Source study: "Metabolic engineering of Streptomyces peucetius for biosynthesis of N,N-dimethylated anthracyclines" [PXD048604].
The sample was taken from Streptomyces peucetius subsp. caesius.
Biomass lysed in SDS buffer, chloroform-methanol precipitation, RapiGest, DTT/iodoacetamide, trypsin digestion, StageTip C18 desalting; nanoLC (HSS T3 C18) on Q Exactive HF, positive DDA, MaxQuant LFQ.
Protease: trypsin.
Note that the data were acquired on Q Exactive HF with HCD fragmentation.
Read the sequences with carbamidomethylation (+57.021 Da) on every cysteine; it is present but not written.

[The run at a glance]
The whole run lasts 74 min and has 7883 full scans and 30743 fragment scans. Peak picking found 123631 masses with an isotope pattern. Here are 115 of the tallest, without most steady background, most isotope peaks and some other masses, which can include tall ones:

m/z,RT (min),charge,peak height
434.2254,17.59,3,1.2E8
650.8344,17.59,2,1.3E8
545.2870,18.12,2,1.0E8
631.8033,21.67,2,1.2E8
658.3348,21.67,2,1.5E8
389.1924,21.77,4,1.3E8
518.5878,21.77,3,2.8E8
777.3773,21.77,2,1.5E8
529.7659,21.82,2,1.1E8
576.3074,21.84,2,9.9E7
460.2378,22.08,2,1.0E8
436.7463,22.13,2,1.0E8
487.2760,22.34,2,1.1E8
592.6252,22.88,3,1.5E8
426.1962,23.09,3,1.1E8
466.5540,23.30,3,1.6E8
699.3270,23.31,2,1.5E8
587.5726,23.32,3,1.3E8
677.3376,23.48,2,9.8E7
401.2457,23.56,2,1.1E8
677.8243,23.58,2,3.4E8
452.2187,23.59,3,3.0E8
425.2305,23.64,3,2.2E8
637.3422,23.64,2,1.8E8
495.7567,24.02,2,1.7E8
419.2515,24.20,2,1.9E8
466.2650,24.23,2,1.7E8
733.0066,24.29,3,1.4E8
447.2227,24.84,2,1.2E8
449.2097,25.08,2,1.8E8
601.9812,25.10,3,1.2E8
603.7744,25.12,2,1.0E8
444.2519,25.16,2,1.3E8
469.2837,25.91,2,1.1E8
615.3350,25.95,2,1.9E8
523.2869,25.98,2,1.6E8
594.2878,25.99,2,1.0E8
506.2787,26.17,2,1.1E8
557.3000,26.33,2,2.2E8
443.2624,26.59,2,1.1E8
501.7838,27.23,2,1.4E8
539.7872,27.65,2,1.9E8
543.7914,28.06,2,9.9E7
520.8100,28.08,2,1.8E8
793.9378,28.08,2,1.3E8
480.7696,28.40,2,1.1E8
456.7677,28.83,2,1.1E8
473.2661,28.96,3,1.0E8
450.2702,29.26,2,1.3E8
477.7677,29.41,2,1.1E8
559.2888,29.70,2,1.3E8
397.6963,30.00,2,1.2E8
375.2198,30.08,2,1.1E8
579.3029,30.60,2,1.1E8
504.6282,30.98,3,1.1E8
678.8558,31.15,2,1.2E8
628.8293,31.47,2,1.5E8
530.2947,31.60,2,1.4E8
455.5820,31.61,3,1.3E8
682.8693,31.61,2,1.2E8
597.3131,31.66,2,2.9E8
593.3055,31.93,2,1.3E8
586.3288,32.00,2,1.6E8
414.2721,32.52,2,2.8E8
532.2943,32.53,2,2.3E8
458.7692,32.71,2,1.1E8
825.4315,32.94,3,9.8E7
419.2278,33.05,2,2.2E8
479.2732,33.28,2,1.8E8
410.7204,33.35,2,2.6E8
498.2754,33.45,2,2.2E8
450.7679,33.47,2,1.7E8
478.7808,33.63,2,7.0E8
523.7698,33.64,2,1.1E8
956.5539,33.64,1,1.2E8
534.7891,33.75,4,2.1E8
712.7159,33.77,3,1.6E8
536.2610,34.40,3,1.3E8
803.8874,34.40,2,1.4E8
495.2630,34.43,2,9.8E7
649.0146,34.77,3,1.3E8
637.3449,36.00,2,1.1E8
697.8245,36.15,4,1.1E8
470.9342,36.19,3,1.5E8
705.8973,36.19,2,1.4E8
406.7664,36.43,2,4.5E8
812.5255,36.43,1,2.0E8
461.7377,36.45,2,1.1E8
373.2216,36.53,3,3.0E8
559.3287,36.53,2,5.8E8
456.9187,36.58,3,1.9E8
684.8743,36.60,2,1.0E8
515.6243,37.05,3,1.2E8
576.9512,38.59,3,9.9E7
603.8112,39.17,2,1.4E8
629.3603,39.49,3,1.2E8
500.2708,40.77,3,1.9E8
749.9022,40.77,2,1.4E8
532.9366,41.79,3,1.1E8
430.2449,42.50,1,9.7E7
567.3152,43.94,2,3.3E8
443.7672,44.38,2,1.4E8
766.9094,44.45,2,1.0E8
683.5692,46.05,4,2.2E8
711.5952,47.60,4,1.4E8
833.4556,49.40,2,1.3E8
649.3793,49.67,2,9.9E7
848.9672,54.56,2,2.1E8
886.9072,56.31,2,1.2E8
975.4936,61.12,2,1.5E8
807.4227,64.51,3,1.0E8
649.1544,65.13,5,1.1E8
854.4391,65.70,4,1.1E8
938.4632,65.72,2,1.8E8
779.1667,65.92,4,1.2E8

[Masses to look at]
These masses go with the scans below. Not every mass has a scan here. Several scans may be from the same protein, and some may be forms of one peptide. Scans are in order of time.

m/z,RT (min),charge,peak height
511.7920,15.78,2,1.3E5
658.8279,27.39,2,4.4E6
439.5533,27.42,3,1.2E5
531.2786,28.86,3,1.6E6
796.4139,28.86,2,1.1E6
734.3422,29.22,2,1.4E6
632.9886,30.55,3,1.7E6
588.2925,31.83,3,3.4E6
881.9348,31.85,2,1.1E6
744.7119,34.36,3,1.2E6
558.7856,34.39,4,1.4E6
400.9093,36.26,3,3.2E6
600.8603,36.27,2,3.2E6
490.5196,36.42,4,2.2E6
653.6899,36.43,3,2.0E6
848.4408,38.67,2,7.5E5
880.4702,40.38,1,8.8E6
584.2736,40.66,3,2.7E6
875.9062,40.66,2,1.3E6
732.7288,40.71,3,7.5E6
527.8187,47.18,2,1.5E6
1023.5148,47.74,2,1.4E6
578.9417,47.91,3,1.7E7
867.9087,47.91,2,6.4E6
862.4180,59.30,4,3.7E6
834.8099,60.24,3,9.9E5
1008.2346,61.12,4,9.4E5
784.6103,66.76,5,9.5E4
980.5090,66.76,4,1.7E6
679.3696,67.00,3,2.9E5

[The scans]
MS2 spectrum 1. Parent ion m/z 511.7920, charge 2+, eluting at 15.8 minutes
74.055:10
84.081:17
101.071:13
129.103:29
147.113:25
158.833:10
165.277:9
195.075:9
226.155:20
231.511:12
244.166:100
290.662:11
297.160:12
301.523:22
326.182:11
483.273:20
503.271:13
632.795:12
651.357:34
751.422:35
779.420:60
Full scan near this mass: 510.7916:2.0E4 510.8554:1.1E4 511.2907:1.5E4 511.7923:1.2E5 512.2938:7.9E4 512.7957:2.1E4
Proposed peptides:
1. GRTPAPAQPK (almost certain)
Fragment assignments:
84.08	imm(K-NH3)
101.07	imm(Q)
129.10	y1-H2O
147.11	y1
226.16	y2-H2O
244.17	y2
290.66	b6++
326.18	b7++
651.36	b7
751.42	a8
779.42	b8

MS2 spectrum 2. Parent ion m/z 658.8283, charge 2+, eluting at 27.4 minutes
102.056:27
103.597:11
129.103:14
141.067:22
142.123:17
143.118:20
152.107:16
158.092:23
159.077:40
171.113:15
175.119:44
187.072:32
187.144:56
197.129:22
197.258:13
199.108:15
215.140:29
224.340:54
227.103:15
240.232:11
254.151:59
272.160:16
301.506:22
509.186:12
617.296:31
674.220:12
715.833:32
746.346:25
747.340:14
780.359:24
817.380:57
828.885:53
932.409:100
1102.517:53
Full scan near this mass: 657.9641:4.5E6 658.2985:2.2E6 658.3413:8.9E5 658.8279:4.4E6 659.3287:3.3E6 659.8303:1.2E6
Proposed peptides:
1. LTGLDAEENQAR (almost certain)
Fragment assignments:
102.06	imm(E)
141.07	internal-TG-H2O
143.12	internal-GL-CO
158.09	y1-NH3
159.08	internal-TG
171.11	internal-GL
175.12	y1
187.07	internal-DA
187.14	a2
197.13	b2-H2O
215.14	b2
254.15	b3-H2O
272.16	b3
617.30	y5
746.35	y6
817.38	y7
932.41	y8
1102.52	y10

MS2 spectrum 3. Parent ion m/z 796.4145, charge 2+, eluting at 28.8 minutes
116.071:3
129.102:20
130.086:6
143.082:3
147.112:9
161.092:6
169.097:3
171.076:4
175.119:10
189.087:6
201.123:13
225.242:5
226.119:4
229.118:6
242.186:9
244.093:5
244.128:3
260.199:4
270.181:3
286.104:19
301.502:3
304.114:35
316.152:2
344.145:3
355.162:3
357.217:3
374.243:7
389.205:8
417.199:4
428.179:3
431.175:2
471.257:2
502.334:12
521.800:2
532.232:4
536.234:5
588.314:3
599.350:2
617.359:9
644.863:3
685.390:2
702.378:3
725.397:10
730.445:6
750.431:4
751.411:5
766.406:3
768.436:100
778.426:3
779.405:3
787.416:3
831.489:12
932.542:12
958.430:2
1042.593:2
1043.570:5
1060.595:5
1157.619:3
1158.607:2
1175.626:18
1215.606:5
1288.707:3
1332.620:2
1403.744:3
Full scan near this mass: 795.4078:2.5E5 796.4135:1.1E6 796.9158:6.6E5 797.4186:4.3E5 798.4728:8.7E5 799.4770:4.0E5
Proposed peptides:
1. TSDIDQTTIDKNIK (almost certain)
Fragment assignments:
129.10	y1-H2O
130.09	y1-NH3
147.11	y1
161.09	a2
171.08	b2-H2O
189.09	b2
201.12	internal-DI-CO
229.12	internal-DI
242.19	y2-H2O
244.09	internal-DQ
244.13	internal-DK
260.20	y2
286.10	b3-H2O
304.11	b3
316.15	internal-SDI
344.15	internal-DID
357.22	y3-NH3
374.24	y3
389.21	a4
417.20	b4
431.18	internal-SDID
471.26	internal-IDKN
502.33	y4
521.80	y9-H2O++
532.23	b5
588.31	y10++
599.35	y5-H2O
617.36	y5
644.86	y11++
702.38	y12++
730.45	y6
787.42	precursor-H2O++
831.49	y7
932.54	y8
958.43	b9-NH3
1042.59	y9-H2O
1043.57	y9-NH3
1060.60	y9
1157.62	y10-H2O
1158.61	y10-NH3
1175.63	y10
1288.71	y11
1332.62	b12
1403.74	y12

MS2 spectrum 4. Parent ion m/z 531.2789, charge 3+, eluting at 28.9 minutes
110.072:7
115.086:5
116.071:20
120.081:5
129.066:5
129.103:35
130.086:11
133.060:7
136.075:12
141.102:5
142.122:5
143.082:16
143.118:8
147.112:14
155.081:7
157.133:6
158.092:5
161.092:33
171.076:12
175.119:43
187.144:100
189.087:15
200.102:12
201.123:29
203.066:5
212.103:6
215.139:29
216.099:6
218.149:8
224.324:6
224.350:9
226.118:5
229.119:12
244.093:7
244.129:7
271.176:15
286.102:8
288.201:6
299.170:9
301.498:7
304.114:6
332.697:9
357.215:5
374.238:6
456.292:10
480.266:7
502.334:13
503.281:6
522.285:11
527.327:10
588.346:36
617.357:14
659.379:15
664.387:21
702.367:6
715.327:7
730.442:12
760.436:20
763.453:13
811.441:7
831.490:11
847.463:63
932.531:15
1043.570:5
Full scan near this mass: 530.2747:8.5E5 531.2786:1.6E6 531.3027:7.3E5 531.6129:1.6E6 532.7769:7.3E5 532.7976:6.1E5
Same neutral mass as scan 3, at another charge and at about the same time. Shared peaks include that scan's y1, y3, y4, y5, y6, y7, y8 and y12++.
Proposed peptides:
1. TSDIDQTTIDKNIK (almost certain)
Fragment assignments:
129.10	y1-H2O
130.09	y1-NH3
147.11	y1
161.09	a2
171.08	b2-H2O
189.09	b2
286.10	b3-H2O
304.11	b3
357.22	y3-NH3
374.24	y3
502.33	y4
522.29	y9-NH3++
617.36	y5
702.37	y12++
730.44	y6
831.49	y7
932.53	y8
1043.57	y9-NH3

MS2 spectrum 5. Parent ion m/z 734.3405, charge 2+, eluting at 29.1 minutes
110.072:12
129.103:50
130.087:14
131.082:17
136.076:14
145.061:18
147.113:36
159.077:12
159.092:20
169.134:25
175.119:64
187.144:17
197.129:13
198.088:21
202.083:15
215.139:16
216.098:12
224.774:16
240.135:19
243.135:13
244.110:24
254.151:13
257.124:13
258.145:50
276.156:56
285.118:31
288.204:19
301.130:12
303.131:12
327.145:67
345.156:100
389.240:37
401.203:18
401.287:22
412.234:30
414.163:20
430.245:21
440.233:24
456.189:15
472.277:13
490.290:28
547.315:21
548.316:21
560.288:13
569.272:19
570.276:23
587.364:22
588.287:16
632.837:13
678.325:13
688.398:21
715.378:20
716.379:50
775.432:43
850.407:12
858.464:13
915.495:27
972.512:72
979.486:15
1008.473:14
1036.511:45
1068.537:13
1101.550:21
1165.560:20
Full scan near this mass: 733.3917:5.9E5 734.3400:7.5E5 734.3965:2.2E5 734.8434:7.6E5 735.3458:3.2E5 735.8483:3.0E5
Proposed peptides:
1. SGGTEGGM[+15.9949]STGELLR (almost certain)
Fragment assignments:
145.06	b2
175.12	y1
198.09	internal-GGT-H2O
202.08	b3
216.10	internal-GGT
285.12	b4-H2O
288.20	y2
303.13	b4
401.20	internal-TGEL
401.29	y3
414.16	b5-H2O
688.40	y6
775.43	y7
858.46	y8-CH4SO
915.50	y9-CH4SO
972.51	y10-CH4SO
979.49	y9
1036.51	y10
1101.55	y11-CH4SO
1165.56	y11

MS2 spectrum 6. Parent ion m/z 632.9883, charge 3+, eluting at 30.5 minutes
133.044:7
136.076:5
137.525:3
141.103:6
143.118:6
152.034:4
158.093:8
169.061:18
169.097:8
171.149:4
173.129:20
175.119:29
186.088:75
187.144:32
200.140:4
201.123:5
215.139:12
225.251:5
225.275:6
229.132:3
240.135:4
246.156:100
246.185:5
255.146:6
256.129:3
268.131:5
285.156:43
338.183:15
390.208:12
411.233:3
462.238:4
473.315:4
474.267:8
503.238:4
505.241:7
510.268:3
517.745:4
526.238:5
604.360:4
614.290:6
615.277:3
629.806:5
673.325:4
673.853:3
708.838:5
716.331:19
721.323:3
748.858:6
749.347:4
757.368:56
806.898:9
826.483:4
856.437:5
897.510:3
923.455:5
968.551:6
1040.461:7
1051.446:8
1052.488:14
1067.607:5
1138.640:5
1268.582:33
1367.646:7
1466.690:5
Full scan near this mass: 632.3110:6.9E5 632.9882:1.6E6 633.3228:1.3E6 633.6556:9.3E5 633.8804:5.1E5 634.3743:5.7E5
Proposed peptides:
1. GQVVPASPEESRADLDAR (almost certain)
Fragment assignments:
141.10	internal-PA-CO
158.09	a2
169.06	b2-NH3
169.10	internal-PA
175.12	y1
186.09	b2
229.13	y2-NH3
246.16	y2
256.13	internal-PAS
268.13	b3-NH3
285.16	b3
474.27	y4
629.81	y11++
673.33	y12++
708.84	y13++
748.86	y14-NH3++
757.37	y14++
806.90	y15++
856.44	y16++

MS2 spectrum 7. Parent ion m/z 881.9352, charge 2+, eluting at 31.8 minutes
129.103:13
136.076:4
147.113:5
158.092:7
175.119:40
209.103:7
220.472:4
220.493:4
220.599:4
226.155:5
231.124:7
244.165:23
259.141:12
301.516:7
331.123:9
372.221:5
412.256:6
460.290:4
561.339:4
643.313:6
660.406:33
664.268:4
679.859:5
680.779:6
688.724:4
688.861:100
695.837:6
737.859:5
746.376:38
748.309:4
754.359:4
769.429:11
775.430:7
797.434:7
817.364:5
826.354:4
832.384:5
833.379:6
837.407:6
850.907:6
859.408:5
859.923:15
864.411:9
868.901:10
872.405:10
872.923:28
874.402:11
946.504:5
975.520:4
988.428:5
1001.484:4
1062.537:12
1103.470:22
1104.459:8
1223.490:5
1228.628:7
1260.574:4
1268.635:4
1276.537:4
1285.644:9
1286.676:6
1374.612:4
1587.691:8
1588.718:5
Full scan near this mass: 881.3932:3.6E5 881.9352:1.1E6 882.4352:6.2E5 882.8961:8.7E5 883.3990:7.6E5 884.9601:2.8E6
Proposed peptides:
1. VGDDGTRSAEDVTALTR (almost certain)
Fragment assignments:
129.10	a2
158.09	y1-NH3
175.12	y1
259.14	y2-NH3
372.22	y3-NH3
460.29	y4
561.34	y5
660.41	y6
679.86	y13-H2O++
688.86	y13++
737.86	y14-NH3++
746.38	y14++
775.43	y7
832.38	y16++
872.92	precursor-H2O++
975.52	y9
988.43	b10
1062.54	y10
1103.47	b11
1374.61	b14
1588.72	b16

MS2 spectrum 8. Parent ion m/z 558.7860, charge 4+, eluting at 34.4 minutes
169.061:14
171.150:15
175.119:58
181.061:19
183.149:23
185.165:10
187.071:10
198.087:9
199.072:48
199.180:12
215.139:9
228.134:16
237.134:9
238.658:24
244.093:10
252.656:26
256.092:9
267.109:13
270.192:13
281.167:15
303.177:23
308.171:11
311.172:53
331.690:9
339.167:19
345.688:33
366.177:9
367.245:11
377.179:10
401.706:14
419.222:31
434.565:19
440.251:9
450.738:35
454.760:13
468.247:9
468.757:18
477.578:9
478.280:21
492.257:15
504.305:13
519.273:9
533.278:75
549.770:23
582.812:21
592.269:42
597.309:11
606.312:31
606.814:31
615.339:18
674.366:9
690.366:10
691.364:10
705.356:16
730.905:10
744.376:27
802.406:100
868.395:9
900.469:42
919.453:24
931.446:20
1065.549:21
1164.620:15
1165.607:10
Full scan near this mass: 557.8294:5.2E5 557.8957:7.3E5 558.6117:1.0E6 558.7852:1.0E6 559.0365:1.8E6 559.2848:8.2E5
Proposed peptides:
1. RLPHGEFVEVHEPLSQSDR (almost certain)
Fragment assignments:
169.06	internal-GE-H2O
175.12	y1
187.07	internal-GE
237.13	internal-VH
252.66	b4++
267.11	internal-HE
270.19	b2
281.17	b5++
345.69	b6++
366.18	internal-EVH
367.25	b3
377.18	y3
401.71	y7++
419.22	b7++
434.57	b11+++
468.76	b8++
477.58	b12+++
504.31	b4
533.28	b9++
582.81	b10++
592.27	y5
690.37	b6
705.36	y6
802.41	y7
931.45	y8
1065.55	b9
1164.62	b10

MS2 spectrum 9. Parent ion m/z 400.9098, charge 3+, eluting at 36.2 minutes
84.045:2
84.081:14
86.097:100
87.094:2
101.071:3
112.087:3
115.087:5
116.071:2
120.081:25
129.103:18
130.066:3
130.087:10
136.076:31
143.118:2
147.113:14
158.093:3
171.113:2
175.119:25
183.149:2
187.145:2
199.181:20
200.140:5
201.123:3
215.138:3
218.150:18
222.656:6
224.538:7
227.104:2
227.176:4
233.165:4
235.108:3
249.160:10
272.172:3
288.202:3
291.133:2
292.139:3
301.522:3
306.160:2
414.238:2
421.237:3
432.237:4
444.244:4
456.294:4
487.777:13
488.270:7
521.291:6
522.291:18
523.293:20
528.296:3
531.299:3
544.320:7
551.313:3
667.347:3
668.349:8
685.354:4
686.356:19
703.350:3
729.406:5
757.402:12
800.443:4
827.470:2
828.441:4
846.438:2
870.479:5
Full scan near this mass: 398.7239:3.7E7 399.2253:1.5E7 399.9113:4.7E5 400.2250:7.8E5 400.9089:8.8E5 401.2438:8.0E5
Proposed peptides:
1. LLFQRVPEAK (almost certain)
Fragment assignments:
84.05	imm(E-H2O)
84.08	imm(K-NH3)
86.10	imm(L/I)
101.07	imm(Q)
112.09	imm(R-NH3)
120.08	imm(F)
129.10	y1-H2O
130.09	y1-NH3
147.11	y1
199.18	a2
200.14	y2-H2O
201.12	y2-NH3
218.15	y2
227.10	internal-PE
227.18	b2
414.24	y7++
432.24	internal-FQR
444.24	y4
487.78	y8++
544.32	y9++
827.47	y7

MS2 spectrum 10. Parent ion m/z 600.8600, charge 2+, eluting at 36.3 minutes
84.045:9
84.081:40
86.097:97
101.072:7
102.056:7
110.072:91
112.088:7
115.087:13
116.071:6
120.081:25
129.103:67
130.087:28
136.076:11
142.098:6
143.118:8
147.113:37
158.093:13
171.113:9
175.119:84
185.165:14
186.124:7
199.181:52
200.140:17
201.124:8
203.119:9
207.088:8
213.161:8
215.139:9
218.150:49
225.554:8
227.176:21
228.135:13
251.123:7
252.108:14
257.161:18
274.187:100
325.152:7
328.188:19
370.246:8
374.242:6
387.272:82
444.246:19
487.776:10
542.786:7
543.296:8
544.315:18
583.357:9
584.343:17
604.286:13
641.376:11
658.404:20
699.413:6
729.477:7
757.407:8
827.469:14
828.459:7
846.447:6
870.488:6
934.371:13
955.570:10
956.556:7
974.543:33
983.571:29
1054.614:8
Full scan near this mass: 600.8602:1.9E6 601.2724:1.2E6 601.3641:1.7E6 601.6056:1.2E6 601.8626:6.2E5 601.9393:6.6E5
Same neutral mass as scan 9, at another charge and at about the same time. Shared peaks include scan 9's b2, y1, y2, y4, y7, y8++ and y9++.
Proposed peptides:
1. LLFQRVPEAK (almost certain)
Fragment assignments:
84.05	imm(E-H2O)
84.08	imm(K-NH3)
86.10	imm(L/I)
101.07	imm(Q)
102.06	imm(E)
112.09	imm(R-NH3)
120.08	imm(F)
129.10	y1-H2O
130.09	y1-NH3
147.11	y1
199.18	a2
200.14	y2-H2O
201.12	y2-NH3
218.15	y2
227.18	b2
374.24	b3
444.25	y4
487.78	y8++
544.32	y9++
641.38	b5-NH3
658.40	b5
699.41	y6
827.47	y7
955.57	a8
974.54	y8
983.57	b8
1054.61	b9

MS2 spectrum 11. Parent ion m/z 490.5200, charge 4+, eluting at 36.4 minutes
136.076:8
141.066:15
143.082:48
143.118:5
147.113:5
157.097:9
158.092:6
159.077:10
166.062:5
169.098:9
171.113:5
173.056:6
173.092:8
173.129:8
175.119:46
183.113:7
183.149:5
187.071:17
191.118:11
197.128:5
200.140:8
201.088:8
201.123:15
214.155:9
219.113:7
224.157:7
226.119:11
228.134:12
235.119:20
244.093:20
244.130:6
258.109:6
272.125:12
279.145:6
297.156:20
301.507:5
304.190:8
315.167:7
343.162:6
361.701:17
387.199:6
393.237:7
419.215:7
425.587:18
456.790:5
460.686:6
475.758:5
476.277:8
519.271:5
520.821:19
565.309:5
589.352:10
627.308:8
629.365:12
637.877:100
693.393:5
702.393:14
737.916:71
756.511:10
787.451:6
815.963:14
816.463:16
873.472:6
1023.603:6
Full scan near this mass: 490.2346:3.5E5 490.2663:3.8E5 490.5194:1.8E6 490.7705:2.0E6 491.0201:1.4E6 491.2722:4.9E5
Proposed peptides:
1. AAADGVAEPHQLQQLVRR (almost certain)
Fragment assignments:
143.08	b2
143.12	internal-VA-CO
157.10	internal-GV
158.09	y1-NH3
159.08	internal-AD-CO
171.11	internal-VA
173.06	internal-DG
173.09	internal-AE-CO
175.12	y1
187.07	internal-AD
201.09	internal-AE
228.13	internal-GVA
235.12	internal-PH
244.09	internal-ADG
258.11	internal-AAD
272.13	internal-DGV
343.16	internal-ADGV
393.24	y9+++
425.59	y10+++
456.79	y7++
520.82	y8++
589.35	y9++
629.37	y10-NH3++
637.88	y10++
693.39	y11-H2O++
702.39	y11++
737.92	y12++
787.45	y13++
815.96	y14++
816.46	y14++ iso1
873.47	y15++
1023.60	y8-NH3

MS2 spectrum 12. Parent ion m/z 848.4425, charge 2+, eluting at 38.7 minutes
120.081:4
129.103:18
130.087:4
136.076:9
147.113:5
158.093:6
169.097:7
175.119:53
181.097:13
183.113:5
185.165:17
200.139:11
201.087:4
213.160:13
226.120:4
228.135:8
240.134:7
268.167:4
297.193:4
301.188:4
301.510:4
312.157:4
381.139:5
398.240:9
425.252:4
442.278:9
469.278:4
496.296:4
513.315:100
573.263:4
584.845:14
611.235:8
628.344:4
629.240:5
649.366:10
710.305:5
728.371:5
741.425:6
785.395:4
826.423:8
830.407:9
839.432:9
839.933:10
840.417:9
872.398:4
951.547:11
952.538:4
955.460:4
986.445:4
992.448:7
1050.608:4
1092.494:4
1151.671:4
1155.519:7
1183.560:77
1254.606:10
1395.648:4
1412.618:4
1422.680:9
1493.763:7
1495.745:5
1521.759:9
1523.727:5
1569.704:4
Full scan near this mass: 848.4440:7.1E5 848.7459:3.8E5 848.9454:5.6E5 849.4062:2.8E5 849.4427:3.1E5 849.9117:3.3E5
Proposed peptides:
1. [-17.0265]-QGTEETVARIDAPAVR (almost certain)
Fragment assignments:
158.09	y1-NH3
169.10	internal-AP
175.12	y1
240.13	internal-APA
268.17	internal-PAV
381.14	b4-H2O
425.25	y4-NH3
442.28	y4
513.32	y5
584.85	y11++
611.24	b6-H2O
628.34	y6
629.24	b6
649.37	y12++
710.31	b7-H2O
741.43	y7
839.43	precursor-H2O++
839.93	precursor-NH3++
951.55	y9-NH3
1050.61	y10-NH3
1183.56	b11
1254.61	b12
1422.68	b14
1493.76	a15
1521.76	b15

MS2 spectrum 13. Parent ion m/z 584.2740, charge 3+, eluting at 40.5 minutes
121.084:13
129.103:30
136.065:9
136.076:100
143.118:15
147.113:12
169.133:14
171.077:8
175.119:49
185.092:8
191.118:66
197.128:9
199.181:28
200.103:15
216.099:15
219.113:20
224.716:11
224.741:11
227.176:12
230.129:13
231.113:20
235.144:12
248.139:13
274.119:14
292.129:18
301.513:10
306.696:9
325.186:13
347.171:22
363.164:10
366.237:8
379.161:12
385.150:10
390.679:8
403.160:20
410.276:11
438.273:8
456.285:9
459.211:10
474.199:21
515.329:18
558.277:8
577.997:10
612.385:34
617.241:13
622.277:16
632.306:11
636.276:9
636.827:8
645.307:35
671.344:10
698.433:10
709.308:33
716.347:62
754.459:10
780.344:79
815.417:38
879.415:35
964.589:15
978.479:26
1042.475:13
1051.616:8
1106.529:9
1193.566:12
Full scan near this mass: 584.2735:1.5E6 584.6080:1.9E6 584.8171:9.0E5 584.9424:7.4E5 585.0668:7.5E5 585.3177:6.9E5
Proposed peptides:
1. FAQFSGAYVASYM[+15.9949]HR (almost certain)
Fragment assignments:
136.08	imm(Y)
175.12	y1
191.12	a2
216.10	internal-SGA
219.11	b2
274.12	internal-FSG-H2O
292.13	internal-FSG
347.17	b3
363.16	internal-QFS
379.16	internal-SGAY
390.68	y6++
459.21	y3
558.28	y4-CH4SO
622.28	y4
645.31	y5-CH4SO
709.31	y5
716.35	y6-CH4SO
780.34	y6
815.42	y7-CH4SO
879.42	y7
978.48	y8-CH4SO
1042.48	y8
1106.53	y10-CH4SO
1193.57	y11-CH4SO
Probably co-isolated: ILPSETSDPHAHSPLAAPGVALR/4 at m/z 584.82, with b2 227.18, y5 515.33, y6 612.39, y8 754.46, y10 964.59

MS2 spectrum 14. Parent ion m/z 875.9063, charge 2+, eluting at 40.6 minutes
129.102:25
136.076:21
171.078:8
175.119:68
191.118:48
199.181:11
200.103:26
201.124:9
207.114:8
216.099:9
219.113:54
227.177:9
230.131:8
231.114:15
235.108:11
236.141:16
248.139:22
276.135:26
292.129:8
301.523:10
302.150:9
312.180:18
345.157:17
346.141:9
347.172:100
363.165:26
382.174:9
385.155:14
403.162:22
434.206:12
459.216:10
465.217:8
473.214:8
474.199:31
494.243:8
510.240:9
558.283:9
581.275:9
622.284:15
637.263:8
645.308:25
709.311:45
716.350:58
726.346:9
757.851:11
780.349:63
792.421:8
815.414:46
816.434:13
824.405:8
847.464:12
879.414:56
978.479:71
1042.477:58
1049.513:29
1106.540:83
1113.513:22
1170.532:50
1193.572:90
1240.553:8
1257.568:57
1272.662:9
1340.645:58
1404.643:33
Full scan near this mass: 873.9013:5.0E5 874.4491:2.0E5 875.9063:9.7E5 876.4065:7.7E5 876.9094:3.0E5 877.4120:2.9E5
The same neutral mass as scan 13, in a different charge state and at about the same time. The peaks in common include that scan's b3, y1, y3, y4, y5, y6, y7 and y8.
Proposed peptides:
1. FAQFSGAYVASYM[+15.9949]HR (almost certain)
Fragment assignments:
136.08	imm(Y)
175.12	y1
191.12	a2
200.10	internal-AQ
207.11	internal-FS-CO
216.10	internal-SGA
219.11	b2
235.11	internal-FS
248.14	internal-QF-CO
276.14	internal-QF
292.13	internal-FSG
312.18	y2
345.16	internal-QFS-H2O
347.17	b3
363.17	internal-QFS
434.21	internal-AQFS
459.22	y3
494.24	b4
558.28	y4-CH4SO
581.28	b5
622.28	y4
645.31	y5-CH4SO
709.31	y5
716.35	y6-CH4SO
757.85	y13-H2O++
780.35	y6
815.41	y7-CH4SO
879.41	y7
978.48	y8-CH4SO
1042.48	y8
1049.51	y9-CH4SO
1106.54	y10-CH4SO
1113.51	y9
1170.53	y10
1193.57	y11-CH4SO
1240.55	y11-NH3
1257.57	y11
1340.65	y12-CH4SO
1404.64	y12

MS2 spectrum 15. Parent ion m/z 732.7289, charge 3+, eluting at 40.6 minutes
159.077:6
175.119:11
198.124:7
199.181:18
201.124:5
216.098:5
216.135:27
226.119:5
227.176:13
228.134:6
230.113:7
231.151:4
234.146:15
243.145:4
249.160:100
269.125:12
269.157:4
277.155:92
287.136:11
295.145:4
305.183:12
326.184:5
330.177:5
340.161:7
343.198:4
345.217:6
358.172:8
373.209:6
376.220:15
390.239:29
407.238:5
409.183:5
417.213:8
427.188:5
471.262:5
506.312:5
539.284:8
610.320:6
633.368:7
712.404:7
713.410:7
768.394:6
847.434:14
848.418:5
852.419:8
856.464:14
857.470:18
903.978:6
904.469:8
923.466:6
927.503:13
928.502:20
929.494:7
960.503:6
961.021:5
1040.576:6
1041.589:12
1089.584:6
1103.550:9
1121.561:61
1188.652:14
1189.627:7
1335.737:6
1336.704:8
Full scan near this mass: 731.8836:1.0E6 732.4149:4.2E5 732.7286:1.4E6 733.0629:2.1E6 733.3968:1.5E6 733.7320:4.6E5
Proposed peptides:
1. YLLISAAGASKPTAGNAAYAASK (almost certain)
Fragment assignments:
159.08	internal-SA
199.18	internal-LL-CO
201.12	internal-IS
216.10	internal-GAS
216.14	y2-H2O
227.18	internal-LL
230.11	internal-SAA
234.15	y2
249.16	a2
277.16	b2
287.14	internal-SAAG
305.18	y3
343.20	internal-ISAA
376.22	y4
390.24	b3
539.28	y5
610.32	y6
768.39	y17++
847.43	y19++
852.42	y9
903.98	y20++
923.47	y10
1103.55	y12-H2O
1121.56	y12

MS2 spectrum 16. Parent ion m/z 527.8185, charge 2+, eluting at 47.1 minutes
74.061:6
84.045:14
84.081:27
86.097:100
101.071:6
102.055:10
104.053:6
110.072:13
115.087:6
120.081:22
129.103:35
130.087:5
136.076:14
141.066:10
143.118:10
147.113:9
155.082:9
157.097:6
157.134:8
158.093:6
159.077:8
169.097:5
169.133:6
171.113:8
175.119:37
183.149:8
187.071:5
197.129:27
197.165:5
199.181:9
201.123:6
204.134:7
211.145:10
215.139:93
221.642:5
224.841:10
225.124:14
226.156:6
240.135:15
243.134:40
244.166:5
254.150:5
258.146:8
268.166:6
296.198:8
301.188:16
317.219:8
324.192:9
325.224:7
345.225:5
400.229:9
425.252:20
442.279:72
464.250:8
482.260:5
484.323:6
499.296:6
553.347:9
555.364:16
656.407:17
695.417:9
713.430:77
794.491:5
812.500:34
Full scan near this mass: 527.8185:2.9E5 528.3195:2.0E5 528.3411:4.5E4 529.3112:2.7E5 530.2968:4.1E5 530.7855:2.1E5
Proposed peptides:
1. ELVGTLPGLR (almost certain)
Fragment assignments:
74.06	imm(T)
84.05	imm(E-H2O)
86.10	imm(L/I)
102.06	a1
129.10	internal-VG-CO
141.07	internal-GT-H2O
143.12	internal-GL-CO
155.08	internal-PG
157.10	internal-VG
158.09	y1-NH3
159.08	internal-GT
171.11	internal-GL
175.12	y1
183.15	internal-LP-CO
211.15	internal-LP
215.14	a2
225.12	b2-H2O
240.14	internal-VGT-H2O
243.13	b2
258.15	internal-VGT
268.17	internal-LPG
324.19	b3-H2O
345.23	y3
425.25	y4-NH3
442.28	y4
482.26	b5-H2O
555.36	y5
656.41	y6
695.42	y7-H2O
713.43	y7
794.49	y8-H2O
812.50	y8

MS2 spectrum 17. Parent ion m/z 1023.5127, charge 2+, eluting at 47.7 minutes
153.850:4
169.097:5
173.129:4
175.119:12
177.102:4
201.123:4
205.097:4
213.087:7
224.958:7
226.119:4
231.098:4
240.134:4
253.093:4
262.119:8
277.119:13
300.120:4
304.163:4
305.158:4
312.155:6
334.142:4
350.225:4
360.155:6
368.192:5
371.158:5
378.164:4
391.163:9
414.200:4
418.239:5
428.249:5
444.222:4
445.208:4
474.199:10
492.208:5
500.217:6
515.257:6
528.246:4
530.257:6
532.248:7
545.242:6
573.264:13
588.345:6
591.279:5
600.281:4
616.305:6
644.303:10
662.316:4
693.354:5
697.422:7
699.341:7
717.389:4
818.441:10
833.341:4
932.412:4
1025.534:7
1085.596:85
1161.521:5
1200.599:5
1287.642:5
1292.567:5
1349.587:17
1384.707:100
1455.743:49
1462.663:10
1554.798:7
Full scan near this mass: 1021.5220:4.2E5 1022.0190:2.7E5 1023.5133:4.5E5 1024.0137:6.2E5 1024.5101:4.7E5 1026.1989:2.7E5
Proposed peptides:
1. GGFETVAPSDPAVTEAVAATR (almost certain)
Fragment assignments:
169.10	internal-AP
173.13	internal-TV-CO
175.12	y1
177.10	internal-GF-CO
201.12	internal-TV
205.10	internal-GF
213.09	internal-DP
231.10	internal-ET
262.12	b3
277.12	internal-FE
300.12	internal-PSD
334.14	internal-GFE
360.16	internal-FET-H2O
371.16	internal-APSD
378.16	internal-FET
391.16	b4
418.24	y4
474.20	b5-H2O
492.21	b5
573.26	b6-H2O
588.35	y6
591.28	b6
644.30	b7-H2O
662.32	b7
717.39	y7
818.44	y8
1085.60	y11
1287.64	y13
1384.71	y14
1455.74	y15
1554.80	y16

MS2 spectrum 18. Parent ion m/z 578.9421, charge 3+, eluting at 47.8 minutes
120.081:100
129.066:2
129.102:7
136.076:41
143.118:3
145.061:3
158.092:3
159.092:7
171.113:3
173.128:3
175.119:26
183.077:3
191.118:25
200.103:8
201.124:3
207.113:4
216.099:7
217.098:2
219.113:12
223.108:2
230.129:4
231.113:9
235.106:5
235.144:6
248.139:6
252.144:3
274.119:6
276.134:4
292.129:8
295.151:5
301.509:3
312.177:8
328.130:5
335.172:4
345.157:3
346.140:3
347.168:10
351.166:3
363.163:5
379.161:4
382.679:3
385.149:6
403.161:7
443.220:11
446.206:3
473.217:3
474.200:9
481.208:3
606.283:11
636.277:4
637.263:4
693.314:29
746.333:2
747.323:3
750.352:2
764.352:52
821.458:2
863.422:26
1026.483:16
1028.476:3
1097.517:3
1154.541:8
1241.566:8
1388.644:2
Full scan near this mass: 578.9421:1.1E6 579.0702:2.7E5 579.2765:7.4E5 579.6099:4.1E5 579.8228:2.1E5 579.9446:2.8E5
Compared with scan 14, the neutral mass is about 15.99 Da lighter. The peaks in common include scan 14's b2, b3, y1 and y2. Shifted by that mass: that scan's y3 to 443.22, y4 to 606.28, y5 to 693.31, y6 to 764.35, y7 to 863.42.
Proposed peptides:
1. FAQFSGAYVASYMHR (almost certain)
Fragment assignments:
120.08	imm(F)
129.07	internal-GA
136.08	imm(Y)
143.12	internal-VA-CO
145.06	internal-SG
158.09	y1-NH3
171.11	internal-VA
175.12	y1
191.12	a2
200.10	internal-AQ
207.11	internal-FS-CO
216.10	internal-SGA
217.10	internal-FS-H2O
219.11	b2
235.11	internal-FS
248.14	internal-QF-CO
274.12	internal-FSG-H2O
276.13	internal-QF
292.13	internal-FSG
295.15	y2-NH3
312.18	y2
347.17	b3
379.16	internal-SGAY
382.68	y6++
443.22	y3
606.28	y4
693.31	y5
746.33	y6-H2O
747.32	y6-NH3
764.35	y6
863.42	y7
1026.48	y8
1097.52	y9
1154.54	y10
1241.57	y11
1388.64	y12

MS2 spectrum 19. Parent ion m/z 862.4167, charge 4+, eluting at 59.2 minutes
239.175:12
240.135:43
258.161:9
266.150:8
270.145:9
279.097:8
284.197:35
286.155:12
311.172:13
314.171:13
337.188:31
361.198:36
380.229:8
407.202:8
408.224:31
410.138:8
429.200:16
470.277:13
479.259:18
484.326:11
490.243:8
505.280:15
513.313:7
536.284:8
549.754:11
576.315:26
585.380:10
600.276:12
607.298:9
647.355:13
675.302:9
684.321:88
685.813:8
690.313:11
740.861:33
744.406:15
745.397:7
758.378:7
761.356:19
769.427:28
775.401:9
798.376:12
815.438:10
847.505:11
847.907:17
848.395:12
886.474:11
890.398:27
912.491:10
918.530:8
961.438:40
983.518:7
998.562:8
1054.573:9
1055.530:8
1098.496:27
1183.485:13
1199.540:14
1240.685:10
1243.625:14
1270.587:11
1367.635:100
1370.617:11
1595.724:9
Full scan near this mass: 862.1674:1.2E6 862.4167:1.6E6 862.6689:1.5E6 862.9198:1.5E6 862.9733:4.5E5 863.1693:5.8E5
Proposed peptides:
1. ALVWSAEATKGEMYDVVDIPATHAEAAEEWR selected as M+1 (almost certain)
Fragment assignments:
258.16	internal-VW-CO
270.15	internal-PAT
279.10	internal-YD
284.20	b3
286.16	internal-VW
314.17	internal-DVV
361.20	y2
407.20	internal-PATH
410.14	internal-MYD
429.20	internal-DVVD
470.28	b4
490.24	y3
549.75	y9++
600.28	y10++
684.32	y12++
690.31	y5
740.86	y13++
761.36	y6
798.38	y14++
847.91	y15++
890.40	y7
961.44	y8
1098.50	y9
1199.54	y10
1243.63	b12
1270.59	y11
1367.64	y12
1595.72	y14

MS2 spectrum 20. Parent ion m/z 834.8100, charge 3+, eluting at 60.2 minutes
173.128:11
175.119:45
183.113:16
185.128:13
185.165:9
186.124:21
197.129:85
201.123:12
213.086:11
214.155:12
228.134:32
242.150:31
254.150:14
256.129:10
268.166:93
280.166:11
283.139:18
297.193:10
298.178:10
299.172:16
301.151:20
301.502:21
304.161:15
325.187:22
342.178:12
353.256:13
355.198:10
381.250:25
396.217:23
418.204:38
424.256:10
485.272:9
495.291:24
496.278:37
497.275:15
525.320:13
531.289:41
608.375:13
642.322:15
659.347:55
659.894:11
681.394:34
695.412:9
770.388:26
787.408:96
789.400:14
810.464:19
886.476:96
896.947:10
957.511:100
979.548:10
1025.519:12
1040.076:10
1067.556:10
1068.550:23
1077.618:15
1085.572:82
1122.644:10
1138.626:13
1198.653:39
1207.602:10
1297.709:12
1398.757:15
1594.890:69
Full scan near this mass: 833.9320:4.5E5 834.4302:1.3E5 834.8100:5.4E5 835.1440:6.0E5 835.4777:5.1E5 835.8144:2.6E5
Proposed peptides:
1. AGVPVAIDGKPVTVLQAVQQLNER (almost certain)
Fragment assignments:
173.13	internal-VT-CO
175.12	y1
183.11	internal-VT-H2O
185.13	internal-AI
186.12	internal-GK
197.13	internal-VP
201.12	internal-VT
214.16	internal-LQ-CO
228.13	b3
242.15	internal-LQ
254.15	internal-GVP
268.17	internal-PVA
280.17	internal-PVT-H2O
297.19	a4
298.18	internal-PVT
299.17	internal-QAV
301.15	internal-DGK
304.16	y2
325.19	b4
381.25	internal-PVAI
418.20	y3
424.26	b5
495.29	b6
496.28	internal-PVAID
531.29	y4
608.38	b7
642.32	y5-NH3
659.35	y5
787.41	y6
886.48	y7
957.51	y8
1040.08	y19++
1067.56	y9-H2O
1068.55	y9-NH3
1085.57	y9
1198.65	y10
1398.76	y12
1594.89	y14

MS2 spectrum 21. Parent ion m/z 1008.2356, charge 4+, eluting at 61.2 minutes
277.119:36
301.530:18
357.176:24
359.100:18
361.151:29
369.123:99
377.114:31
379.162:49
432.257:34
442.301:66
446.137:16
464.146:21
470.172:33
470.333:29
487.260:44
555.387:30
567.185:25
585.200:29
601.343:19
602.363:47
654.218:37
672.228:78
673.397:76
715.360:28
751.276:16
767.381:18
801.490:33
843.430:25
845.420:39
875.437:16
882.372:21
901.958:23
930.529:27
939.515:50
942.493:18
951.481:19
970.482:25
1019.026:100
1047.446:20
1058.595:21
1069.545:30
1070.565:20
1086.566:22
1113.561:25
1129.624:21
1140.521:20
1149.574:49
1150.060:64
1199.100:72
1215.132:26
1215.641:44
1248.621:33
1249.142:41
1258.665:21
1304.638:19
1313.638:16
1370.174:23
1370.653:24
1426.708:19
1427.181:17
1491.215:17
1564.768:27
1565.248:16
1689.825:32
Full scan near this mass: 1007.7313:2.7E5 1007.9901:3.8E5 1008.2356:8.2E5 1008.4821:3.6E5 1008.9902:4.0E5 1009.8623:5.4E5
Proposed peptides:
1. EPCTDSPLFELDQVVCTPHLGASTDEAQEKAGISVAR selected as M+2 (almost certain)
Fragment assignments:
277.12	internal-FE
357.18	internal-LDQ
359.10	internal-CTD-H2O
361.15	internal-VCT
369.12	b3-H2O
377.11	internal-CTD
432.26	y4
464.15	internal-CTDS
470.17	b4-H2O
585.20	b5-H2O
602.36	y6
672.23	b6-H2O
673.40	y7
715.36	internal-PLFELD
801.49	y8
845.42	y17++
875.44	y25+++
882.37	b8-H2O
901.96	y18++
930.53	y9
951.48	y27+++
970.48	y19++
1019.03	y20++
1047.45	b9
1058.60	y10
1069.55	y21++
1113.56	y31+++
1129.62	y11
1149.57	y22++
1199.10	y23++
1248.62	y24++
1258.67	y12
1370.17	y26++
1426.71	y27++
1491.22	y28++
1564.77	y29++
1689.83	y17

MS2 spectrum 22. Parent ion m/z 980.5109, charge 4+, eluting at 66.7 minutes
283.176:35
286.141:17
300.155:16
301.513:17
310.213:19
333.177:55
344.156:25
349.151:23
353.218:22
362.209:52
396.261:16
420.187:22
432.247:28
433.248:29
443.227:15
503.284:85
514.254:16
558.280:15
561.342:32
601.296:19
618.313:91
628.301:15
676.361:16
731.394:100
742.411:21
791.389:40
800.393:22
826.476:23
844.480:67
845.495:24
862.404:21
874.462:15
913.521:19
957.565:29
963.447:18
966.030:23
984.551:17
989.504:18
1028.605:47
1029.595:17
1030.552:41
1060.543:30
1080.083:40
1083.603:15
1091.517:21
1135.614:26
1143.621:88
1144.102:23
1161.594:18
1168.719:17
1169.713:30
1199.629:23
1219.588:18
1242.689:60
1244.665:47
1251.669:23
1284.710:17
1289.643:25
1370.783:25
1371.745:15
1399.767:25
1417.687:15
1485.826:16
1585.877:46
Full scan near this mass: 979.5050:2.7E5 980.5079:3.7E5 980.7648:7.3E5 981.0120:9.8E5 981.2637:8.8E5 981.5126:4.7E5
Proposed peptides:
1. VVYANAKQDATQQSQQVETMITNKVDALILDAVDAK (almost certain)
Fragment assignments:
286.14	internal-VDA
300.16	internal-DAL
333.18	y3
344.16	internal-QQS
349.15	internal-YAN
362.21	b3
420.19	internal-YANA
432.25	y4
433.25	b4
443.23	internal-AKQD
503.28	y5
601.30	b6-NH3
618.31	b6
731.39	y7
826.48	y8-H2O
844.48	y8
874.46	b8
957.57	y9
966.03	y18++
989.50	b9
1028.61	y10
1030.55	y19++
1060.54	b10
1080.08	y20++
1135.61	y21-NH3++
1143.62	y11
1144.10	y21++
1161.59	b11
1199.63	y22-NH3++
1242.69	y12
1251.67	y23++
1289.64	b12
1370.78	y13
1417.69	b13
1585.88	y15

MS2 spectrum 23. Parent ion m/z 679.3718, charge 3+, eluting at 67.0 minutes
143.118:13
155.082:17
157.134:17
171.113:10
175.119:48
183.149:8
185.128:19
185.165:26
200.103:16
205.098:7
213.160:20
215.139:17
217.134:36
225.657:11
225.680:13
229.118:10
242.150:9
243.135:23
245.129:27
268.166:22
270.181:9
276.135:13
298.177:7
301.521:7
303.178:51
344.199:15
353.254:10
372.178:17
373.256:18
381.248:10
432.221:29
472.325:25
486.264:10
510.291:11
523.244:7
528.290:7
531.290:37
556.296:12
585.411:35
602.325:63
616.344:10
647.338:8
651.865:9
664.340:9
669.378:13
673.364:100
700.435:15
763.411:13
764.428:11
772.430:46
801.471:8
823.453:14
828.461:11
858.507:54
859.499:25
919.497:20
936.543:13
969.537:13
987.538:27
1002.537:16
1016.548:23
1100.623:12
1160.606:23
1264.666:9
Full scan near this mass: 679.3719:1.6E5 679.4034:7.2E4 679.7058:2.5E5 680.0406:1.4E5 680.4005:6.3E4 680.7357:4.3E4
Proposed peptides:
1. VLGFAQFIGSPFVAAVEQR (almost certain)
Fragment assignments:
143.12	internal-LG-CO
171.11	internal-LG
175.12	y1
185.17	a2
200.10	internal-AQ
205.10	internal-GF
213.16	b2
217.13	internal-PF-CO
229.12	internal-VE
242.15	internal-VAA
245.13	internal-PF
270.18	b3
276.14	internal-QF
303.18	y2
344.20	internal-PFV
432.22	y3
531.29	y4
602.33	y5
616.34	b6
673.36	y6
763.41	b7
772.43	y7
919.50	y8
1002.54	b10-H2O
1016.55	y9
1160.61	y11
1264.67	b12

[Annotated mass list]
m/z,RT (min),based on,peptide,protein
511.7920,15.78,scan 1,GRTPAPAQPK,-
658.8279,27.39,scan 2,LTGLDAEENQAR,-
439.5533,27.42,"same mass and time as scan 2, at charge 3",LTGLDAEENQAR,-
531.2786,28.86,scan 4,TSDIDQTTIDKNIK,-
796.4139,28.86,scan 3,TSDIDQTTIDKNIK,-
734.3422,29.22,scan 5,SGGTEGGM[+15.9949]STGELLR,-
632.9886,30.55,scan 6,GQVVPASPEESRADLDAR,-
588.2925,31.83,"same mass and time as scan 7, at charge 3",VGDDGTRSAEDVTALTR,-
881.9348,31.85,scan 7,VGDDGTRSAEDVTALTR,-
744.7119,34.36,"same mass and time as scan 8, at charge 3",RLPHGEFVEVHEPLSQSDR,-
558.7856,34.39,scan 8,RLPHGEFVEVHEPLSQSDR,-
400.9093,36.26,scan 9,LLFQRVPEAK,-
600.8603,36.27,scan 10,LLFQRVPEAK,-
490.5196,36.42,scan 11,AAADGVAEPHQLQQLVRR,-
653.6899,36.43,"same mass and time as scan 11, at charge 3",AAADGVAEPHQLQQLVRR,-
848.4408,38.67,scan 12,[-17.0265]-QGTEETVARIDAPAVR,-
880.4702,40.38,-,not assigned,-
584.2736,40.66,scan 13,FAQFSGAYVASYM[+15.9949]HR,-
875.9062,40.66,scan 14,FAQFSGAYVASYM[+15.9949]HR,-
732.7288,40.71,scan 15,YLLISAAGASKPTAGNAAYAASK,-
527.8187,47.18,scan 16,ELVGTLPGLR,-
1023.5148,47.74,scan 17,GGFETVAPSDPAVTEAVAATR,-
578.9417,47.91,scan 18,FAQFSGAYVASYMHR,-
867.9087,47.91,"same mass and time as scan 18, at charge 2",FAQFSGAYVASYMHR,-
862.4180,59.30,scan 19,ALVWSAEATKGEMYDVVDIPATHAEAAEEWR selected as M+1,-
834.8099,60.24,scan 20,AGVPVAIDGKPVTVLQAVQQLNER,-
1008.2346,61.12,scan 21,EPCTDSPLFELDQVVCTPHLGASTDEAQEKAGISVAR selected as M+2,-
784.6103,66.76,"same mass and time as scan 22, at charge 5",VVYANAKQDATQQSQQVETMITNKVDALILDAVDAK,-
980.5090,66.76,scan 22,VVYANAKQDATQQSQQVETMITNKVDALILDAVDAK,-
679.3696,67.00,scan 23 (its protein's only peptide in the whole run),VLGFAQFIGSPFVAAVEQR,ABC transporter substrate-binding protein (A0ABY6IEN6) (rests on one peptide)